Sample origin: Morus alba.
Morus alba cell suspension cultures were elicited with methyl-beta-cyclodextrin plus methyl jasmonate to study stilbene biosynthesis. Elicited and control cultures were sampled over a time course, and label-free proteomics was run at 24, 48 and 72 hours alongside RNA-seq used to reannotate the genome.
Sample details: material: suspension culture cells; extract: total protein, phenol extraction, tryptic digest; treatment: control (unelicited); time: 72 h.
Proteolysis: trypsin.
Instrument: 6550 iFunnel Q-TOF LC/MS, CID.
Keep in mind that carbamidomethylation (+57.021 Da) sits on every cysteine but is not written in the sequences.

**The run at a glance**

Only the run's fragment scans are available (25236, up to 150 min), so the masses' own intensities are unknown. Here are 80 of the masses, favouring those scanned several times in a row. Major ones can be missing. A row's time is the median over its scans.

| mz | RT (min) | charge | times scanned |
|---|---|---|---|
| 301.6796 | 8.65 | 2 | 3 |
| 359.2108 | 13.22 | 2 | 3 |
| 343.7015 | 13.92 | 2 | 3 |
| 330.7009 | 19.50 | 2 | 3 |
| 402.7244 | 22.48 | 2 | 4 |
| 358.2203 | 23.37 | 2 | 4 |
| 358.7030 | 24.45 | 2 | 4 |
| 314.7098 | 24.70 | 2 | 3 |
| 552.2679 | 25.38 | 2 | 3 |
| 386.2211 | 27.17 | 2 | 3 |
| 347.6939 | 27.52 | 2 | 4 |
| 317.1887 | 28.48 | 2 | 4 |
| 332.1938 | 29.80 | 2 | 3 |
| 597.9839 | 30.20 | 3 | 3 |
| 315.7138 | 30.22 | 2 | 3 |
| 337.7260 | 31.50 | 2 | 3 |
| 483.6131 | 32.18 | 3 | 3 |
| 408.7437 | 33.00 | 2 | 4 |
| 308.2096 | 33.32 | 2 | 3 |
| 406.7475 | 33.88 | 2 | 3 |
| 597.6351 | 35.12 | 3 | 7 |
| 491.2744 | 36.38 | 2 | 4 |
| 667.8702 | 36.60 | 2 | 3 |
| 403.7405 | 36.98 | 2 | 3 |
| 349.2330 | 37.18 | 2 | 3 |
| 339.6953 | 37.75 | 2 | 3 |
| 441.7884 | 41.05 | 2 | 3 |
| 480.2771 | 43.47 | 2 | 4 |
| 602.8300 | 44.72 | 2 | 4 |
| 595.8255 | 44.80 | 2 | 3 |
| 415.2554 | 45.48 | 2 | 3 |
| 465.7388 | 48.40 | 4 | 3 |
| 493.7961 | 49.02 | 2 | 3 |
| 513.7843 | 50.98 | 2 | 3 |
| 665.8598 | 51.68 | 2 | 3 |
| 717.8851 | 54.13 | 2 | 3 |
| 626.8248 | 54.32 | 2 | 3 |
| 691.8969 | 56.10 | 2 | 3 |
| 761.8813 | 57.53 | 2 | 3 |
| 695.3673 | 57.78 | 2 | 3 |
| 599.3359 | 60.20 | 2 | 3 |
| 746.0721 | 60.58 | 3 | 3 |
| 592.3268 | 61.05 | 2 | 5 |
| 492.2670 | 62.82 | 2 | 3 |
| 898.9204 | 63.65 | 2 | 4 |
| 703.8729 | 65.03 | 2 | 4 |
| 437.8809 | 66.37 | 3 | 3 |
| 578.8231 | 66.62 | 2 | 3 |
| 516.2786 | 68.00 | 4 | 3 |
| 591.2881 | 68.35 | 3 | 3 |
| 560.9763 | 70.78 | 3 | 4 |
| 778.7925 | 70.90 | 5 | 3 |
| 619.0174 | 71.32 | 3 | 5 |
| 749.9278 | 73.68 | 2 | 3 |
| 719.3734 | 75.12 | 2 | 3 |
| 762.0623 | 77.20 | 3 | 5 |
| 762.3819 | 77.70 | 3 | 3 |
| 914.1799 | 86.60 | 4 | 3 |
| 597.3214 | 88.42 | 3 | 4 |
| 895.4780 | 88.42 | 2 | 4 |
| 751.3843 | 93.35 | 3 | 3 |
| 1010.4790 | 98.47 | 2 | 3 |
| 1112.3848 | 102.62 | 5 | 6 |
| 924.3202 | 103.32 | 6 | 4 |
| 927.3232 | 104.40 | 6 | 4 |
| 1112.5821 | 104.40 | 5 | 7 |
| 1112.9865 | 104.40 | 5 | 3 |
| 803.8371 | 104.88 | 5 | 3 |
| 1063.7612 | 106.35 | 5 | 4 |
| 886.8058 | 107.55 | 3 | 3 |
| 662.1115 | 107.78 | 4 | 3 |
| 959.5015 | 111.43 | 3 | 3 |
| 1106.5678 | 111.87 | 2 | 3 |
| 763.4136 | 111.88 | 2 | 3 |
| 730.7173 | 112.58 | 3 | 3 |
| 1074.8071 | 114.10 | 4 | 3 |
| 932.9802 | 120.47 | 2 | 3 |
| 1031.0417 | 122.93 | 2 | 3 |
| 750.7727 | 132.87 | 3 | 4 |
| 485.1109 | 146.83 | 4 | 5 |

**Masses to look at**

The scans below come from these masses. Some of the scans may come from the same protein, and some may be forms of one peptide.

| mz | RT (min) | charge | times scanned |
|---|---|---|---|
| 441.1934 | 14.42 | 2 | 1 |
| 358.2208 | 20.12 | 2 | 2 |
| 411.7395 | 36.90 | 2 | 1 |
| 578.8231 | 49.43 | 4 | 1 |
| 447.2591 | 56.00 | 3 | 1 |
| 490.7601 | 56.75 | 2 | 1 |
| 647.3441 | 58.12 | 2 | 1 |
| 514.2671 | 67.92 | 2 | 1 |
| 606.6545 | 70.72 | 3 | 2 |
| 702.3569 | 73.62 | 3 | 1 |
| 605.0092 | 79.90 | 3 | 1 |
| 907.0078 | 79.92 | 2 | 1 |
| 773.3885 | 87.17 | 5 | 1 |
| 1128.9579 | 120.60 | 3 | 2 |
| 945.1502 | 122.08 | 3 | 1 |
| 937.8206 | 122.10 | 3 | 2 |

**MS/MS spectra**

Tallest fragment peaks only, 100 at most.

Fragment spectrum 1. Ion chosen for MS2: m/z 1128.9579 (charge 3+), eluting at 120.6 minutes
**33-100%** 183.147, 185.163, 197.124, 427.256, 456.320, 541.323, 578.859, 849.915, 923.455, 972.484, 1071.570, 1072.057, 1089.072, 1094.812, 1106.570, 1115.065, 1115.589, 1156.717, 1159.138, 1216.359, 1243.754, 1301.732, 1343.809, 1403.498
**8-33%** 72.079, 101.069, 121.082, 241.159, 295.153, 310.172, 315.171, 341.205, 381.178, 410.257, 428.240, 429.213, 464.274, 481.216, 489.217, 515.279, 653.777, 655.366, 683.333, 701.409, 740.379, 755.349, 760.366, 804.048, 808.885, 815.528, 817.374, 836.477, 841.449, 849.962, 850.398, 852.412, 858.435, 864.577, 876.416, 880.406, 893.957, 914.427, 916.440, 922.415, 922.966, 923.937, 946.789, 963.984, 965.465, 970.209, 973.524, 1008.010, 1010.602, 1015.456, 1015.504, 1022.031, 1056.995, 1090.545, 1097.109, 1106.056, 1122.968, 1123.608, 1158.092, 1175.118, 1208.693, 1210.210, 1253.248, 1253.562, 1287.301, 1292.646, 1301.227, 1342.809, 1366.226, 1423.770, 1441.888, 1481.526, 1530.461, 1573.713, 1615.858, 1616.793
Best hit: none found

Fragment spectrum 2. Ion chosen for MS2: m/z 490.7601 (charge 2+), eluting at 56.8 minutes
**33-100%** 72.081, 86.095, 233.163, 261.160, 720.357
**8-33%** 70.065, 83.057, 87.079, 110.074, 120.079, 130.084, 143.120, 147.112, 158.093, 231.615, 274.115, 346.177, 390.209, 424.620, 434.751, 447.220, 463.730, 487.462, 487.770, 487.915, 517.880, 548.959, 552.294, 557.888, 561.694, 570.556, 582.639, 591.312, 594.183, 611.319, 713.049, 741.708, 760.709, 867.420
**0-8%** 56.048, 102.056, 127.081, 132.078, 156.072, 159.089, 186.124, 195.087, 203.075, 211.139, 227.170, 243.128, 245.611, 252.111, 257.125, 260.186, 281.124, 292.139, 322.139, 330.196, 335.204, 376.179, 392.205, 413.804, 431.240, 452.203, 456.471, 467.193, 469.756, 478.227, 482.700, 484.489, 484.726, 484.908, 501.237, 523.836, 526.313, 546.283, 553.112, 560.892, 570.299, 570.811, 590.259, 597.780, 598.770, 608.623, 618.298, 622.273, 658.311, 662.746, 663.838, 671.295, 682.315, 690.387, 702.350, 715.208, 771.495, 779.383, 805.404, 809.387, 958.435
Best hit: LFELMAEK [confident, 98%]
Matched peaks: 86.095 -> Imm-L/I, 102.056 -> Imm-E, 120.079 -> Imm-F, 130.084 -> y1-NH3, 147.112 -> y1, 233.163 -> a2, 261.160 -> b2, 390.209 -> b3, 478.227 -> y4, 591.312 -> y5, 702.350 -> y6-H2O, 720.357 -> y6, 867.420 -> y7

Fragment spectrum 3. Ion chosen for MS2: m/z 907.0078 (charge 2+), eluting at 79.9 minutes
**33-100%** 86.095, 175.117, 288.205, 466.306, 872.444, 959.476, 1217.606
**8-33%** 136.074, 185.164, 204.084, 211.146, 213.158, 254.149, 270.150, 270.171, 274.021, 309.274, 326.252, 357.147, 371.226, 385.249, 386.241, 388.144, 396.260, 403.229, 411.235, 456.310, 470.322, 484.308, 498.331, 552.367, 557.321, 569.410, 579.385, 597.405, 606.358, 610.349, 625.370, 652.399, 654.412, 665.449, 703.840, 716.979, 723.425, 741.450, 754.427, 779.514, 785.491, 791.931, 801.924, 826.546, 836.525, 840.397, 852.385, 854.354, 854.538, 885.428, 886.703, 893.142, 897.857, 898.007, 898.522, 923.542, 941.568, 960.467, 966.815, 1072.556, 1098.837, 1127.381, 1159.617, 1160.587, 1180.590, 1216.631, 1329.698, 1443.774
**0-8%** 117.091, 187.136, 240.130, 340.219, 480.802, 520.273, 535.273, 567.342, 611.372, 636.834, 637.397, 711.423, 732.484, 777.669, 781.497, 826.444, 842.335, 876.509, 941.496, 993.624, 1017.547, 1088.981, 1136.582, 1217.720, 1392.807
Best hit: VIGTLLGSISPDGTVDIR [confident, 99%]
Matched peaks: 86.095 -> Imm-L/I, 175.117 -> y1, 185.164 -> a2, 213.158 -> b2, 288.205 -> y2, 371.226 -> b4, 403.229 -> y3, 466.306 -> b5-H2O, 484.308 -> b5, 579.385 -> b6-H2O, 597.405 -> b6, 654.412 -> b7, 741.450 -> b8, 791.931 -> y16-H2O^2, 836.525 -> b9-H2O, 854.538 -> b9, 872.444 -> y8, 898.007 -> parent-H2O^2, 923.542 -> b10-H2O, 941.568 -> b10, 959.476 -> y9, 1072.556 -> y10, 1159.617 -> y11, 1216.631 -> y12, 1329.698 -> y13

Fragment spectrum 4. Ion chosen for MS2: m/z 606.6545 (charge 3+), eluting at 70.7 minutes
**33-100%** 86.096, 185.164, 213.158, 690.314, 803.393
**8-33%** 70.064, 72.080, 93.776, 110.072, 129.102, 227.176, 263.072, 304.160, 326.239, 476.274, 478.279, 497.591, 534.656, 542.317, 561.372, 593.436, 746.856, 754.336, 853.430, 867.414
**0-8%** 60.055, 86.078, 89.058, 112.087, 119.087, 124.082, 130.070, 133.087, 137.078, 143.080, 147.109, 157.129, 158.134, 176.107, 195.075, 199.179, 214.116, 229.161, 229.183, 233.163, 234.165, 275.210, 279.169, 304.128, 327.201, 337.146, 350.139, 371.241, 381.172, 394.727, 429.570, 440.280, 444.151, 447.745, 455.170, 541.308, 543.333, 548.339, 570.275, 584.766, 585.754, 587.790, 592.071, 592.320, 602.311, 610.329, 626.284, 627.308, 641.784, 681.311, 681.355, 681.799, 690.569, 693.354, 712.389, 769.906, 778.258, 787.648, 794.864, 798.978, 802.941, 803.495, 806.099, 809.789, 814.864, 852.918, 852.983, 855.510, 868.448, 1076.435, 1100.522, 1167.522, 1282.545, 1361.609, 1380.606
Best hit: IVIIPDHYIFTSDER [confident, 99%]
Matched peaks: 70.064 -> Imm-P, 72.080 -> Imm-V, 86.096 -> Imm-L/I, 110.072 -> Imm-H, 112.087 -> Imm-R-NH3, 185.164 -> a2, 199.179 -> internal-II-CO, 213.158 -> b2, 227.176 -> internal-II, 304.160 -> y2, 326.239 -> b3, 394.727 -> b7^2, 476.274 -> b8^2, 626.284 -> internal-PDHYI, 641.784 -> y10^2, 681.311 -> y11-H2O^2, 681.799 -> y11-NH3^2, 690.314 -> y11^2, 746.856 -> y12^2, 754.336 -> y6, 794.864 -> y13-NH3^2, 803.393 -> y13^2, 852.918 -> y14^2, 867.414 -> y7, 1167.522 -> y9, 1282.545 -> y10, 1361.609 -> y11-H2O

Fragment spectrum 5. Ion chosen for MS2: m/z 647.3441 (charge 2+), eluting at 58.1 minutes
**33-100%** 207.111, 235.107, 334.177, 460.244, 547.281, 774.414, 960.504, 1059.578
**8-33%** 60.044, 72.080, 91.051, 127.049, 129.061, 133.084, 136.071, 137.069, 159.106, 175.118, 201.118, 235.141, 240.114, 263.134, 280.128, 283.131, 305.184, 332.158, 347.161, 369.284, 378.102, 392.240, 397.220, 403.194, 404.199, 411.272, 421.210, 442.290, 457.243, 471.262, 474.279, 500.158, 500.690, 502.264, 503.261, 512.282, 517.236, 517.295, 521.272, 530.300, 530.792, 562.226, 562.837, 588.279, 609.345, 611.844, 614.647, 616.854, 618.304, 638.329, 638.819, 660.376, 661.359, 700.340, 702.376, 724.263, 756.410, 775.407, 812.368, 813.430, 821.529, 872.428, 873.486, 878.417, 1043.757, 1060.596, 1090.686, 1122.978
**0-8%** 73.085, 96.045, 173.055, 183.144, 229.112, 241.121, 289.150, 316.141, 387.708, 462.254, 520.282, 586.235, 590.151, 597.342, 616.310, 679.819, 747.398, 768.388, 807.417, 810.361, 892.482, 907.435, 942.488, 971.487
Best hit: AYVSVNLSLGDR [confident, 99%]
Matched peaks: 60.044 -> Imm-S, 72.080 -> Imm-V, 73.085 -> Imm-V isotope, 173.055 -> internal-GD, 175.118 -> y1, 207.111 -> a2, 235.107 -> b2, 334.177 -> b3, 347.161 -> y3, 387.708 -> y7^2, 403.194 -> b4-H2O, 421.210 -> b4, 460.244 -> y4, 502.264 -> b5-H2O, 520.282 -> b5, 530.300 -> y10^2, 547.281 -> y5, 616.310 -> b6-H2O, 638.329 -> parent-H2O^2, 638.819 -> parent-NH3^2, 660.376 -> y6, 747.398 -> b7, 756.410 -> y7-H2O, 774.414 -> y7, 873.486 -> y8, 942.488 -> y9-H2O, 960.504 -> y9, 1059.578 -> y10

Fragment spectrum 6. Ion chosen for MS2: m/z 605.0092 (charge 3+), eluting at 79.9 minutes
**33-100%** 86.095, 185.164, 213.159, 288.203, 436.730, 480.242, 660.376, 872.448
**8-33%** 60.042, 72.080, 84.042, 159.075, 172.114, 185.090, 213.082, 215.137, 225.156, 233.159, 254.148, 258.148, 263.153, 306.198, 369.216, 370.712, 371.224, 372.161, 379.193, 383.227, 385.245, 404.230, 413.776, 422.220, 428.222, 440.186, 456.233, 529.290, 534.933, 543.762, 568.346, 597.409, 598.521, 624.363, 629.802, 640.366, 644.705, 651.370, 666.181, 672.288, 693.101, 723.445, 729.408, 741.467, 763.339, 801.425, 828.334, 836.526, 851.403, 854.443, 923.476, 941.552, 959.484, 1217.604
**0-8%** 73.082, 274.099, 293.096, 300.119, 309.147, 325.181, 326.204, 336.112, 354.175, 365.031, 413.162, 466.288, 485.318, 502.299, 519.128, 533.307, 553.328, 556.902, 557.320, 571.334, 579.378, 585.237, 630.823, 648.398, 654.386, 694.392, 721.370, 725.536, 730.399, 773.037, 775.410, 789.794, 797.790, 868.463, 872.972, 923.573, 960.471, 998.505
The same neutral mass as scan 3, at another charge and at about the same time. The peaks in common include scan 3's b2, b4, b10, y2, y8 and y9.
Best hit: VIGTLLGSISPDGTVDIR [fairly confident, 90%]
Matched peaks: 72.080 -> Imm-V, 86.095 -> Imm-L/I, 159.075 -> internal-GT, 185.090 -> internal-SP, 185.164 -> a2, 213.159 -> b2, 288.203 -> y2, 300.119 -> internal-SPD, 371.224 -> b4, 379.193 -> y7-H2O^2, 385.245 -> internal-IGTL, 428.222 -> y8-NH3^2, 436.730 -> y8^2, 480.242 -> y9^2, 502.299 -> y4, 579.378 -> b6-H2O, 660.376 -> y6, 723.445 -> b8-H2O, 836.526 -> b9-H2O, 854.443 -> y8-H2O, 872.448 -> y8, 923.573 -> b10-H2O, 941.552 -> b10, 959.484 -> y9

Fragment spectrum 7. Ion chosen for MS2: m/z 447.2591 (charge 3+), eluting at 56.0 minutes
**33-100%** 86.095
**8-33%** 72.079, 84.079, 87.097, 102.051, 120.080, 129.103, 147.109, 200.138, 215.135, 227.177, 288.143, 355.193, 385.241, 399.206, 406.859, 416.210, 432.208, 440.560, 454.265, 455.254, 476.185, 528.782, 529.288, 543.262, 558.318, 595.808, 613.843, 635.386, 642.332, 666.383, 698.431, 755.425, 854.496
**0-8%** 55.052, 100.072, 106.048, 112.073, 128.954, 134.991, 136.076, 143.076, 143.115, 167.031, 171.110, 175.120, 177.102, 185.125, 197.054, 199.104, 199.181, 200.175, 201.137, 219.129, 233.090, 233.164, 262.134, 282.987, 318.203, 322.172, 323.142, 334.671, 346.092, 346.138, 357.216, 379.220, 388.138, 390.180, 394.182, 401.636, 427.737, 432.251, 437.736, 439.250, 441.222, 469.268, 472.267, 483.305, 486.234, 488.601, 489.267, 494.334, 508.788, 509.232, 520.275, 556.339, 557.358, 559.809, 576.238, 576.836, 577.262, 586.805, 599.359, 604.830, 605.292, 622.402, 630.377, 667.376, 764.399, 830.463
Best hit: LGLTTVLVGSSHR [confident, 99%]
Matched peaks: 72.079 -> Imm-V, 86.095 -> Imm-L/I, 87.097 -> Imm-L/I isotope, 143.115 -> a2, 171.110 -> b2, 175.120 -> y1, 385.241 -> b4, 399.206 -> y3, 427.737 -> y8^2, 469.268 -> y9-H2O^2, 486.234 -> y4, 520.275 -> y10-NH3^2, 528.782 -> y10^2, 543.262 -> y5, 604.830 -> y12-H2O^2, 613.843 -> y12^2, 642.332 -> y6, 698.431 -> b7, 755.425 -> y7, 854.496 -> y8

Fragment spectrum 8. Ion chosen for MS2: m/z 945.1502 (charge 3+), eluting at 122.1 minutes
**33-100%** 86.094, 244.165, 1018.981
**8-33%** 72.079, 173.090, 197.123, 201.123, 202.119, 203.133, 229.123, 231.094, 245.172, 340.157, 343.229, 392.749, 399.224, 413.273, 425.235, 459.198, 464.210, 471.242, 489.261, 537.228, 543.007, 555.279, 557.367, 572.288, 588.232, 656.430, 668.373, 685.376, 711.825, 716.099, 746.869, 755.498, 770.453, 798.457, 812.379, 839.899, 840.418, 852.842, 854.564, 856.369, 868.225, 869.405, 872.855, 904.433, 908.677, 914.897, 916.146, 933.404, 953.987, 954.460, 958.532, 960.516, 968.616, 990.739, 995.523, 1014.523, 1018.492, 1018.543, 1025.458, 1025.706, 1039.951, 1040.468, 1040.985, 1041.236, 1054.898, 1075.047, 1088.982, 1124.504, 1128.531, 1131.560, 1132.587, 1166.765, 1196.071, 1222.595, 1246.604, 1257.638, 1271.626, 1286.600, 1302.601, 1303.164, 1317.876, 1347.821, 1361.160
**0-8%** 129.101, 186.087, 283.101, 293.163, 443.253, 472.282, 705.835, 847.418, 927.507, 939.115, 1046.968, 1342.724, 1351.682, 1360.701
Best hit: LDITELLEDLDAEEDENVVVTLVPK plus a sodium ion in place of a proton (+21.982 Da), site not determined [fairly confident, 90%]
Matched peaks: 72.079 -> Imm-V, 86.094 -> Imm-L/I, 129.101 -> y1-H2O, 201.123 -> a2, 229.123 -> b2, 244.165 -> y2, 343.229 -> y3, 413.273 -> internal-VVTL, 425.235 -> b4-H2O, 443.253 -> b4, 471.242 -> internal-LLED, 557.367 -> y5, 572.288 -> b5, 656.430 -> y6, 685.376 -> b6, 746.869 -> y13^2, 755.498 -> y7, 798.457 -> b7, 839.899 -> y15^2, 854.564 -> y8, 927.507 -> b8, 968.616 -> y9, 1018.492 -> y18^2, 1075.047 -> y19^2, 1131.560 -> y20^2, 1196.071 -> y21^2, 1246.604 -> y22^2, 1303.164 -> y23^2, 1351.682 -> y24-H2O^2

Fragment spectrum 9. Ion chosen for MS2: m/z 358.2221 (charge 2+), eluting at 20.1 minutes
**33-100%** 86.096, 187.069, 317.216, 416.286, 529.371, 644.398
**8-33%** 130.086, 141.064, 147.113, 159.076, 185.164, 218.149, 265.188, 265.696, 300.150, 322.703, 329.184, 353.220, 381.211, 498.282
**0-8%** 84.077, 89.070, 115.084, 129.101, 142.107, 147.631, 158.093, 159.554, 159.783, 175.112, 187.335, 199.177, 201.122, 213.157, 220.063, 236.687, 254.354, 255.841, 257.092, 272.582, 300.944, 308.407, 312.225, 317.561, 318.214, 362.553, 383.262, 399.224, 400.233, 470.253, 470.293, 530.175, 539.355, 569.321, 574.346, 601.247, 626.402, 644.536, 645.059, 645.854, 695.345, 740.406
Best hit: GELVAVK [fairly confident, 90%]
Matched peaks: 86.096 -> Imm-L/I, 129.101 -> y1-H2O, 130.086 -> y1-NH3, 147.113 -> y1, 159.076 -> a2, 185.164 -> internal-LV-CO, 187.069 -> b2, 213.157 -> internal-LV, 265.188 -> y5^2, 300.150 -> b3, 317.216 -> y3, 381.211 -> b4-H2O, 383.262 -> internal-LVAV, 399.224 -> b4, 416.286 -> y4, 470.253 -> b5, 529.371 -> y5, 569.321 -> b6

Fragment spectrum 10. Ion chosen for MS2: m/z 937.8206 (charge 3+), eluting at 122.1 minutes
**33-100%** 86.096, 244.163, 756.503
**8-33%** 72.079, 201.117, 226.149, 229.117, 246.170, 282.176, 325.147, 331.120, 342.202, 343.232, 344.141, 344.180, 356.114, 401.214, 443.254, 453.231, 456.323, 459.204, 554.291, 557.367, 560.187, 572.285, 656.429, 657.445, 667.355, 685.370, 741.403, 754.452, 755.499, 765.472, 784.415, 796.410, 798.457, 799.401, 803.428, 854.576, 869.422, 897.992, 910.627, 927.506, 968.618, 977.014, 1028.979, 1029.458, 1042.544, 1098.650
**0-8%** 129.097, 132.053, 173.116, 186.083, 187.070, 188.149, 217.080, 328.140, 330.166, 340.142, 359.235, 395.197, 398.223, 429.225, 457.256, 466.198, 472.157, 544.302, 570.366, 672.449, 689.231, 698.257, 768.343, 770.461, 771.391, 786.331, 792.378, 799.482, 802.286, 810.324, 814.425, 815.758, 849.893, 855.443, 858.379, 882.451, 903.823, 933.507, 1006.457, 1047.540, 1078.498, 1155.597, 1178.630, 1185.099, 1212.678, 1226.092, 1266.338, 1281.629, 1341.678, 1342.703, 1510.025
Relative to scan 8, the neutral mass is about 21.99 Da lighter. Recurring here: that scan's b8, y2, y3, y5, y6, y7, y8 and y9. Shifted by that mass, divided by the ion's charge: that scan's y21^2 to 1185.099.
Best hit: LDITELLEDLDAEEDENVVVTLVPK [confident, 99%]
Matched peaks: 72.079 -> Imm-V, 86.096 -> Imm-L/I, 187.070 -> internal-DA, 229.117 -> b2, 244.163 -> y2, 330.166 -> internal-DIT, 342.202 -> b3, 343.232 -> y3, 344.141 -> internal-DLD, 344.180 -> internal-ITE, 443.254 -> b4, 456.323 -> y4, 459.204 -> internal-DITE, 554.291 -> b5-H2O, 557.367 -> y5, 572.285 -> b5, 656.429 -> y6, 667.355 -> b6-H2O, 685.370 -> b6, 755.499 -> y7, 770.461 -> a7, 798.457 -> b7, 854.576 -> y8, 927.506 -> b8, 968.618 -> y9, 1042.544 -> b9, 1155.597 -> b10, 1185.099 -> y21^2, 1212.678 -> y11, 1341.678 -> b12

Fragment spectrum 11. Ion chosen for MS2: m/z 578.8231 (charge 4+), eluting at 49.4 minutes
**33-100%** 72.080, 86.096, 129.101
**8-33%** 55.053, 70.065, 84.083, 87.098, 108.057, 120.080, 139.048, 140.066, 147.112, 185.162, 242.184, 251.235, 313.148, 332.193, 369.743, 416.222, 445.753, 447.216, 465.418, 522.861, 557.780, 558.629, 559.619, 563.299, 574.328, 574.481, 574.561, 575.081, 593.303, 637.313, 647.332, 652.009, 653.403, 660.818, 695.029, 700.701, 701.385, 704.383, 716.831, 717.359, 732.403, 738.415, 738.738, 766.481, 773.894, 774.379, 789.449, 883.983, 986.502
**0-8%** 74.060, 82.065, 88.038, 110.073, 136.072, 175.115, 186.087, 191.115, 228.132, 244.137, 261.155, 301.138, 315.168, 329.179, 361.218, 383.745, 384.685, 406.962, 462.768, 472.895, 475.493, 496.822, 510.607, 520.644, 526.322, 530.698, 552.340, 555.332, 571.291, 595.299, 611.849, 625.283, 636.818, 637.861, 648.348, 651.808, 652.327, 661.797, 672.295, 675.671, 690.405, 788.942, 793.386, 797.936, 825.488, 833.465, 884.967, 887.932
Best hit: VLKPGGTILLYHSQSATVDANK [confident, 99%]
Matched peaks: 70.065 -> Imm-P, 72.080 -> Imm-V, 74.060 -> y1^2, 86.096 -> Imm-L/I, 87.098 -> Imm-L/I isotope, 88.038 -> Imm-D, 110.073 -> Imm-H, 129.101 -> y1-H2O, 147.112 -> y1, 185.162 -> a2, 186.087 -> internal-AN, 242.184 -> internal-LK, 261.155 -> y2, 313.148 -> internal-PGGT, 315.168 -> y3-NH3, 329.179 -> internal-GGTI, 332.193 -> y3, 383.745 -> b8^2, 447.216 -> y4, 496.822 -> b10^2, 552.340 -> b6, 574.328 -> parent-H2O^4, 574.561 -> parent-NH3^4, 647.332 -> y6, 651.808 -> y12-H2O^2, 653.403 -> b7, 660.818 -> y12^2, 690.405 -> b13^2, 700.701 -> y20^3, 717.359 -> y13^2, 738.415 -> y21^3, 766.481 -> b8, 773.894 -> y14^2, 788.942 -> b15-H2O^2, 789.449 -> b15-NH3^2, 797.936 -> b15^2, 833.465 -> b16^2, 883.983 -> b17^2, 986.502 -> y19^2

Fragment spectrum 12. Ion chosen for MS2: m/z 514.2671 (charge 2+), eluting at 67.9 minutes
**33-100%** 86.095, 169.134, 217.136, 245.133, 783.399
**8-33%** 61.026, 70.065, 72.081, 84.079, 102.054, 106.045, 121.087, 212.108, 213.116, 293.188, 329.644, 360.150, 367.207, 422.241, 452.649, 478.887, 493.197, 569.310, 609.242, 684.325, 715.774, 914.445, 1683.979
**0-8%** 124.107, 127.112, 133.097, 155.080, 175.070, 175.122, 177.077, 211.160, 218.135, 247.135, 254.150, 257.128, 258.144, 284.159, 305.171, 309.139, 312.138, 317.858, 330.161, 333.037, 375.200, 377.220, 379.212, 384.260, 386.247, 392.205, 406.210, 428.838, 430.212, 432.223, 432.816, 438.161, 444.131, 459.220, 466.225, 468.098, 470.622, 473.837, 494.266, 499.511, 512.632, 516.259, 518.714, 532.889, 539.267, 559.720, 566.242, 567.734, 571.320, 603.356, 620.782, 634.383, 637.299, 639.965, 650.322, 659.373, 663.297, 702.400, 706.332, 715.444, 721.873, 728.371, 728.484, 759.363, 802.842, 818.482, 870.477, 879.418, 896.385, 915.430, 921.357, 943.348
Best hit: LMVDFFQK [confident, 98%]
Matched peaks: 72.081 -> Imm-V, 86.095 -> Imm-L/I, 217.136 -> a2, 245.133 -> b2, 258.144 -> y2-NH3, 392.205 -> y6^2, 422.241 -> y3, 459.220 -> b4, 569.310 -> y4, 684.325 -> y5, 783.399 -> y6, 914.445 -> y7

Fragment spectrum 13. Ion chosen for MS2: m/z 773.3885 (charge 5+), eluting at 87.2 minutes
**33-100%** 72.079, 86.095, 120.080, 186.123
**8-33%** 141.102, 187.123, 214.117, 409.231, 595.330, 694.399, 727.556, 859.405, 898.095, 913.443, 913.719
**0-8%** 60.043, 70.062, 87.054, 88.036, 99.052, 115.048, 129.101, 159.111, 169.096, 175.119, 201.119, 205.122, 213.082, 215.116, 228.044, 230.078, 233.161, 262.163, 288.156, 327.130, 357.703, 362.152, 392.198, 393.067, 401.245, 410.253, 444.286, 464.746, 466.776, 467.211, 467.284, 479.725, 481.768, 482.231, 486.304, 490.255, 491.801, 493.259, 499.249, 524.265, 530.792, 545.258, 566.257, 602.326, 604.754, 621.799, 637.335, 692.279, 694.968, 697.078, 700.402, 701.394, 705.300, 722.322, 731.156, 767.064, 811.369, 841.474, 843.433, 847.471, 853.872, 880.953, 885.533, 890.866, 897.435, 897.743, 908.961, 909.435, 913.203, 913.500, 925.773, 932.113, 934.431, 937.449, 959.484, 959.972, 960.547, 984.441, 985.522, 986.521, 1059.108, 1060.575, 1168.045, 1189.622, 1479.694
Best hit: NVPIKFDVFINDEDDALTGPDKSEFAGSFVSVPHR [fairly confident, 90%]
Matched peaks: 60.043 -> Imm-S, 70.062 -> Imm-P, 72.079 -> Imm-V, 86.095 -> Imm-L/I, 87.054 -> a1, 120.080 -> Imm-F, 175.119 -> y1, 186.123 -> a2, 205.122 -> y3^2, 214.117 -> b2, 230.078 -> internal-ND, 392.198 -> y3-NH3, 409.231 -> y3, 464.746 -> y8^2, 486.304 -> internal-PIKF, 493.259 -> y9^2, 530.792 -> b9^2, 595.330 -> y5, 602.326 -> y11^2, 694.399 -> y6, 700.402 -> internal-PIKFDV, 841.474 -> y7, 859.405 -> y24^3, 908.961 -> y17^2, 913.500 -> b8, 959.484 -> y18^2, 985.522 -> y9, 1060.575 -> b9

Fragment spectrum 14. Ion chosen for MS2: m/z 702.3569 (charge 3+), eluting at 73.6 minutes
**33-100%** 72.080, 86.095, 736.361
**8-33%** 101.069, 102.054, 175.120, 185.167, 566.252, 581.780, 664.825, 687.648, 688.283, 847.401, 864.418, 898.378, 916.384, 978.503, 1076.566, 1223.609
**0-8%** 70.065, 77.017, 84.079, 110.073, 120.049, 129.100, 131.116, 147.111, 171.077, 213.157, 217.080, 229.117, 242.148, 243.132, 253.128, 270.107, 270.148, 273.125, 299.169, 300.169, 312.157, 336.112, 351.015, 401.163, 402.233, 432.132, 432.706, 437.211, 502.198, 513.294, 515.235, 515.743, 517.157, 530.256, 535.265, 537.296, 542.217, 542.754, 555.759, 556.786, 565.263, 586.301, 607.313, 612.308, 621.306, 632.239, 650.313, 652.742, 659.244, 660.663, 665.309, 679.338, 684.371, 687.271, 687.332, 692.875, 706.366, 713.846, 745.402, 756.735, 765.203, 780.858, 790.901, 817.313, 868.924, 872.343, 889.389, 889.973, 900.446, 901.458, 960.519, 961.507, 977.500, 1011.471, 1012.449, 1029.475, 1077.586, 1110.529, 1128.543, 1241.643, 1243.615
Best hit: EKDEADEVLVIQGIEFDR [confident, 99%]
Matched peaks: 72.080 -> Imm-V, 86.095 -> Imm-L/I, 101.069 -> Imm-Q, 102.054 -> a1, 175.120 -> y1, 213.157 -> internal-VL, 229.117 -> internal-EV, 242.148 -> internal-IQ, 243.132 -> internal-IE, 273.125 -> y2-NH3, 299.169 -> internal-IQG, 432.706 -> y7^2, 437.211 -> y3, 515.235 -> b9^2, 555.759 -> b10-H2O^2, 566.252 -> y4, 612.308 -> b11-H2O^2, 621.306 -> b11^2, 679.338 -> y5, 688.283 -> b6, 713.846 -> b13^2, 736.361 -> y6, 817.313 -> b7, 847.401 -> y7-NH3, 864.418 -> y7, 898.378 -> b8-H2O, 916.384 -> b8, 977.500 -> y8, 1011.471 -> b9-H2O, 1012.449 -> b9-NH3, 1029.475 -> b9, 1076.566 -> y9, 1110.529 -> b10-H2O, 1128.543 -> b10, 1223.609 -> b11-H2O, 1241.643 -> b11

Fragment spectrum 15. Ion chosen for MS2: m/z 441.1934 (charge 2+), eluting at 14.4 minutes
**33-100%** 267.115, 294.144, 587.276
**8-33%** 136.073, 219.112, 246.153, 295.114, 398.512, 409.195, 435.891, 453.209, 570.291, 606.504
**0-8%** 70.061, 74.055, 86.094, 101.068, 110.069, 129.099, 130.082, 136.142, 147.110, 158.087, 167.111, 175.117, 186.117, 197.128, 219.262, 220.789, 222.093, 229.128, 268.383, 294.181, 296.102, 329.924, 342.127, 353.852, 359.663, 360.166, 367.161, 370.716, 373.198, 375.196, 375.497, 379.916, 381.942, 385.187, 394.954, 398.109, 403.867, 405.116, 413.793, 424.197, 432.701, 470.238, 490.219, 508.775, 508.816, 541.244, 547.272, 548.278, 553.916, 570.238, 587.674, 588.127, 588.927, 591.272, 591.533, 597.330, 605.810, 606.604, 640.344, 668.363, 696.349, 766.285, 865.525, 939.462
Best hit: YMPDEAR [confident, 99%]
Matched peaks: 136.073 -> Imm-Y, 175.117 -> y1, 229.128 -> y2-NH3, 246.153 -> y2, 267.115 -> a2, 294.144 -> y5^2, 295.114 -> b2, 342.127 -> internal-PDE, 359.663 -> y6^2, 375.196 -> y3, 490.219 -> y4, 587.276 -> y5

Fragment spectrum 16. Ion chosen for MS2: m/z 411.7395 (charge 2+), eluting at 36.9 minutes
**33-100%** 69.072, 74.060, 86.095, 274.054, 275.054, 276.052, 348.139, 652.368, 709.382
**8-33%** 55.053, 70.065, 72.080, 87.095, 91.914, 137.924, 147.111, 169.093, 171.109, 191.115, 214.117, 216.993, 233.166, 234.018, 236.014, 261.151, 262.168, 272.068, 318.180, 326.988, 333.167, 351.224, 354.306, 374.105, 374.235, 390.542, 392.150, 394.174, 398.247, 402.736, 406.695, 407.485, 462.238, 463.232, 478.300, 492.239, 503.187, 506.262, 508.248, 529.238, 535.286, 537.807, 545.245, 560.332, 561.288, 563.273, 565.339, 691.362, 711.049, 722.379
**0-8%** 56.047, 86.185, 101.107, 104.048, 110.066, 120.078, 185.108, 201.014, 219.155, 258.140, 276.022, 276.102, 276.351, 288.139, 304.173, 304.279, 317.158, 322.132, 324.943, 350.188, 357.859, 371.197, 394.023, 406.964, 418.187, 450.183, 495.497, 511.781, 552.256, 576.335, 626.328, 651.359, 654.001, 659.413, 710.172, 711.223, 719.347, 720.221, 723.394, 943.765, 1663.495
Best hit: IGSSFAIK [confident, 99%]
Matched peaks: 86.095 -> Imm-L/I, 101.107 -> Imm-K, 120.078 -> Imm-F, 147.111 -> y1, 171.109 -> b2, 258.140 -> b3, 318.180 -> y6-NH3^2, 402.736 -> parent-H2O^2, 478.300 -> y4, 492.239 -> b5, 535.286 -> a6, 563.273 -> b6, 565.339 -> y5, 652.368 -> y6, 691.362 -> y7-H2O, 709.382 -> y7

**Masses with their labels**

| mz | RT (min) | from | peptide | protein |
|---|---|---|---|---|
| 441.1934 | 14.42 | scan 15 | YMPDEAR | Eukaryotic translation initiation factor 4C (W9RA44) |
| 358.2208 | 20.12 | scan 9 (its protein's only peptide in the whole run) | GELVAVK | ABC1 atypical kinase-like domain-containing protein (W9RZD2) (rests on one peptide) |
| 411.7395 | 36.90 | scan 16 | IGSSFAIK | Anamorsin homolog (W9SI96) |
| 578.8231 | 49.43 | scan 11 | VLKPGGTILLYHSQSATVDANK | Anamorsin homolog (W9SI96) |
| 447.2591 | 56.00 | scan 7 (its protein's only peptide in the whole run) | LGLTTVLVGSSHR | Uncharacterized protein (W9S2C3) (rests on one peptide) |
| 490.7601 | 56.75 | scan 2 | LFELMAEK | Uridine 5'-monophosphate synthase (W9R0N2) |
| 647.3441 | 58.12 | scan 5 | AYVSVNLSLGDR | Eukaryotic translation initiation factor 3 subunit F (W9RL72) |
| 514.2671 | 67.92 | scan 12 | LMVDFFQK | Sucrose synthase (W9QMM2) |
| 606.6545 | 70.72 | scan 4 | IVIIPDHYIFTSDER | 3-isopropylmalate dehydratase (W9RYX0) |
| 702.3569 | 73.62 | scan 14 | EKDEADEVLVIQGIEFDR | Polyphenol oxidase (W9RDC2) |
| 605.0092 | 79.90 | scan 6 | VIGTLLGSISPDGTVDIR | Eukaryotic translation initiation factor 3 subunit F (W9RL72) |
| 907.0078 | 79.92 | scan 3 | VIGTLLGSISPDGTVDIR | Eukaryotic translation initiation factor 3 subunit F (W9RL72) |
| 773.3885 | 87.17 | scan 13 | NVPIKFDVFINDEDDALTGPDKSEFAGSFVSVPHR | Polyphenol oxidase (W9RDC2) |
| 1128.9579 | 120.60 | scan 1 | unassigned | - |
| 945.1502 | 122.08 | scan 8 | LDITELLEDLDAEEDENVVVTLVPK, carrying a sodium ion in place of a proton (+21.982 Da) at an undetermined site | Polyphenol oxidase (W9RDC2) |
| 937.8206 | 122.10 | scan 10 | LDITELLEDLDAEEDENVVVTLVPK | Polyphenol oxidase (W9RDC2) |

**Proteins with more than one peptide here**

- Scans 3, 5 and 6: 2 peptides of Eukaryotic translation initiation factor 3 subunit F (L484_026379, W9RL72, Morus notabilis). These scans cover residues 41-58 and 127-138 of its 215 residues.
- Scans 8, 10, 13 and 14: 3 peptides of Polyphenol oxidase (L484_012131, W9RDC2, Morus notabilis). These scans cover residues 495-547 and 560-584 of its 601 residues.
- Scans 11 and 16: 2 peptides of Anamorsin homolog (L484_014980, W9SI96, Morus notabilis). These scans cover residues 79-100 and 144-151 of its 330 residues.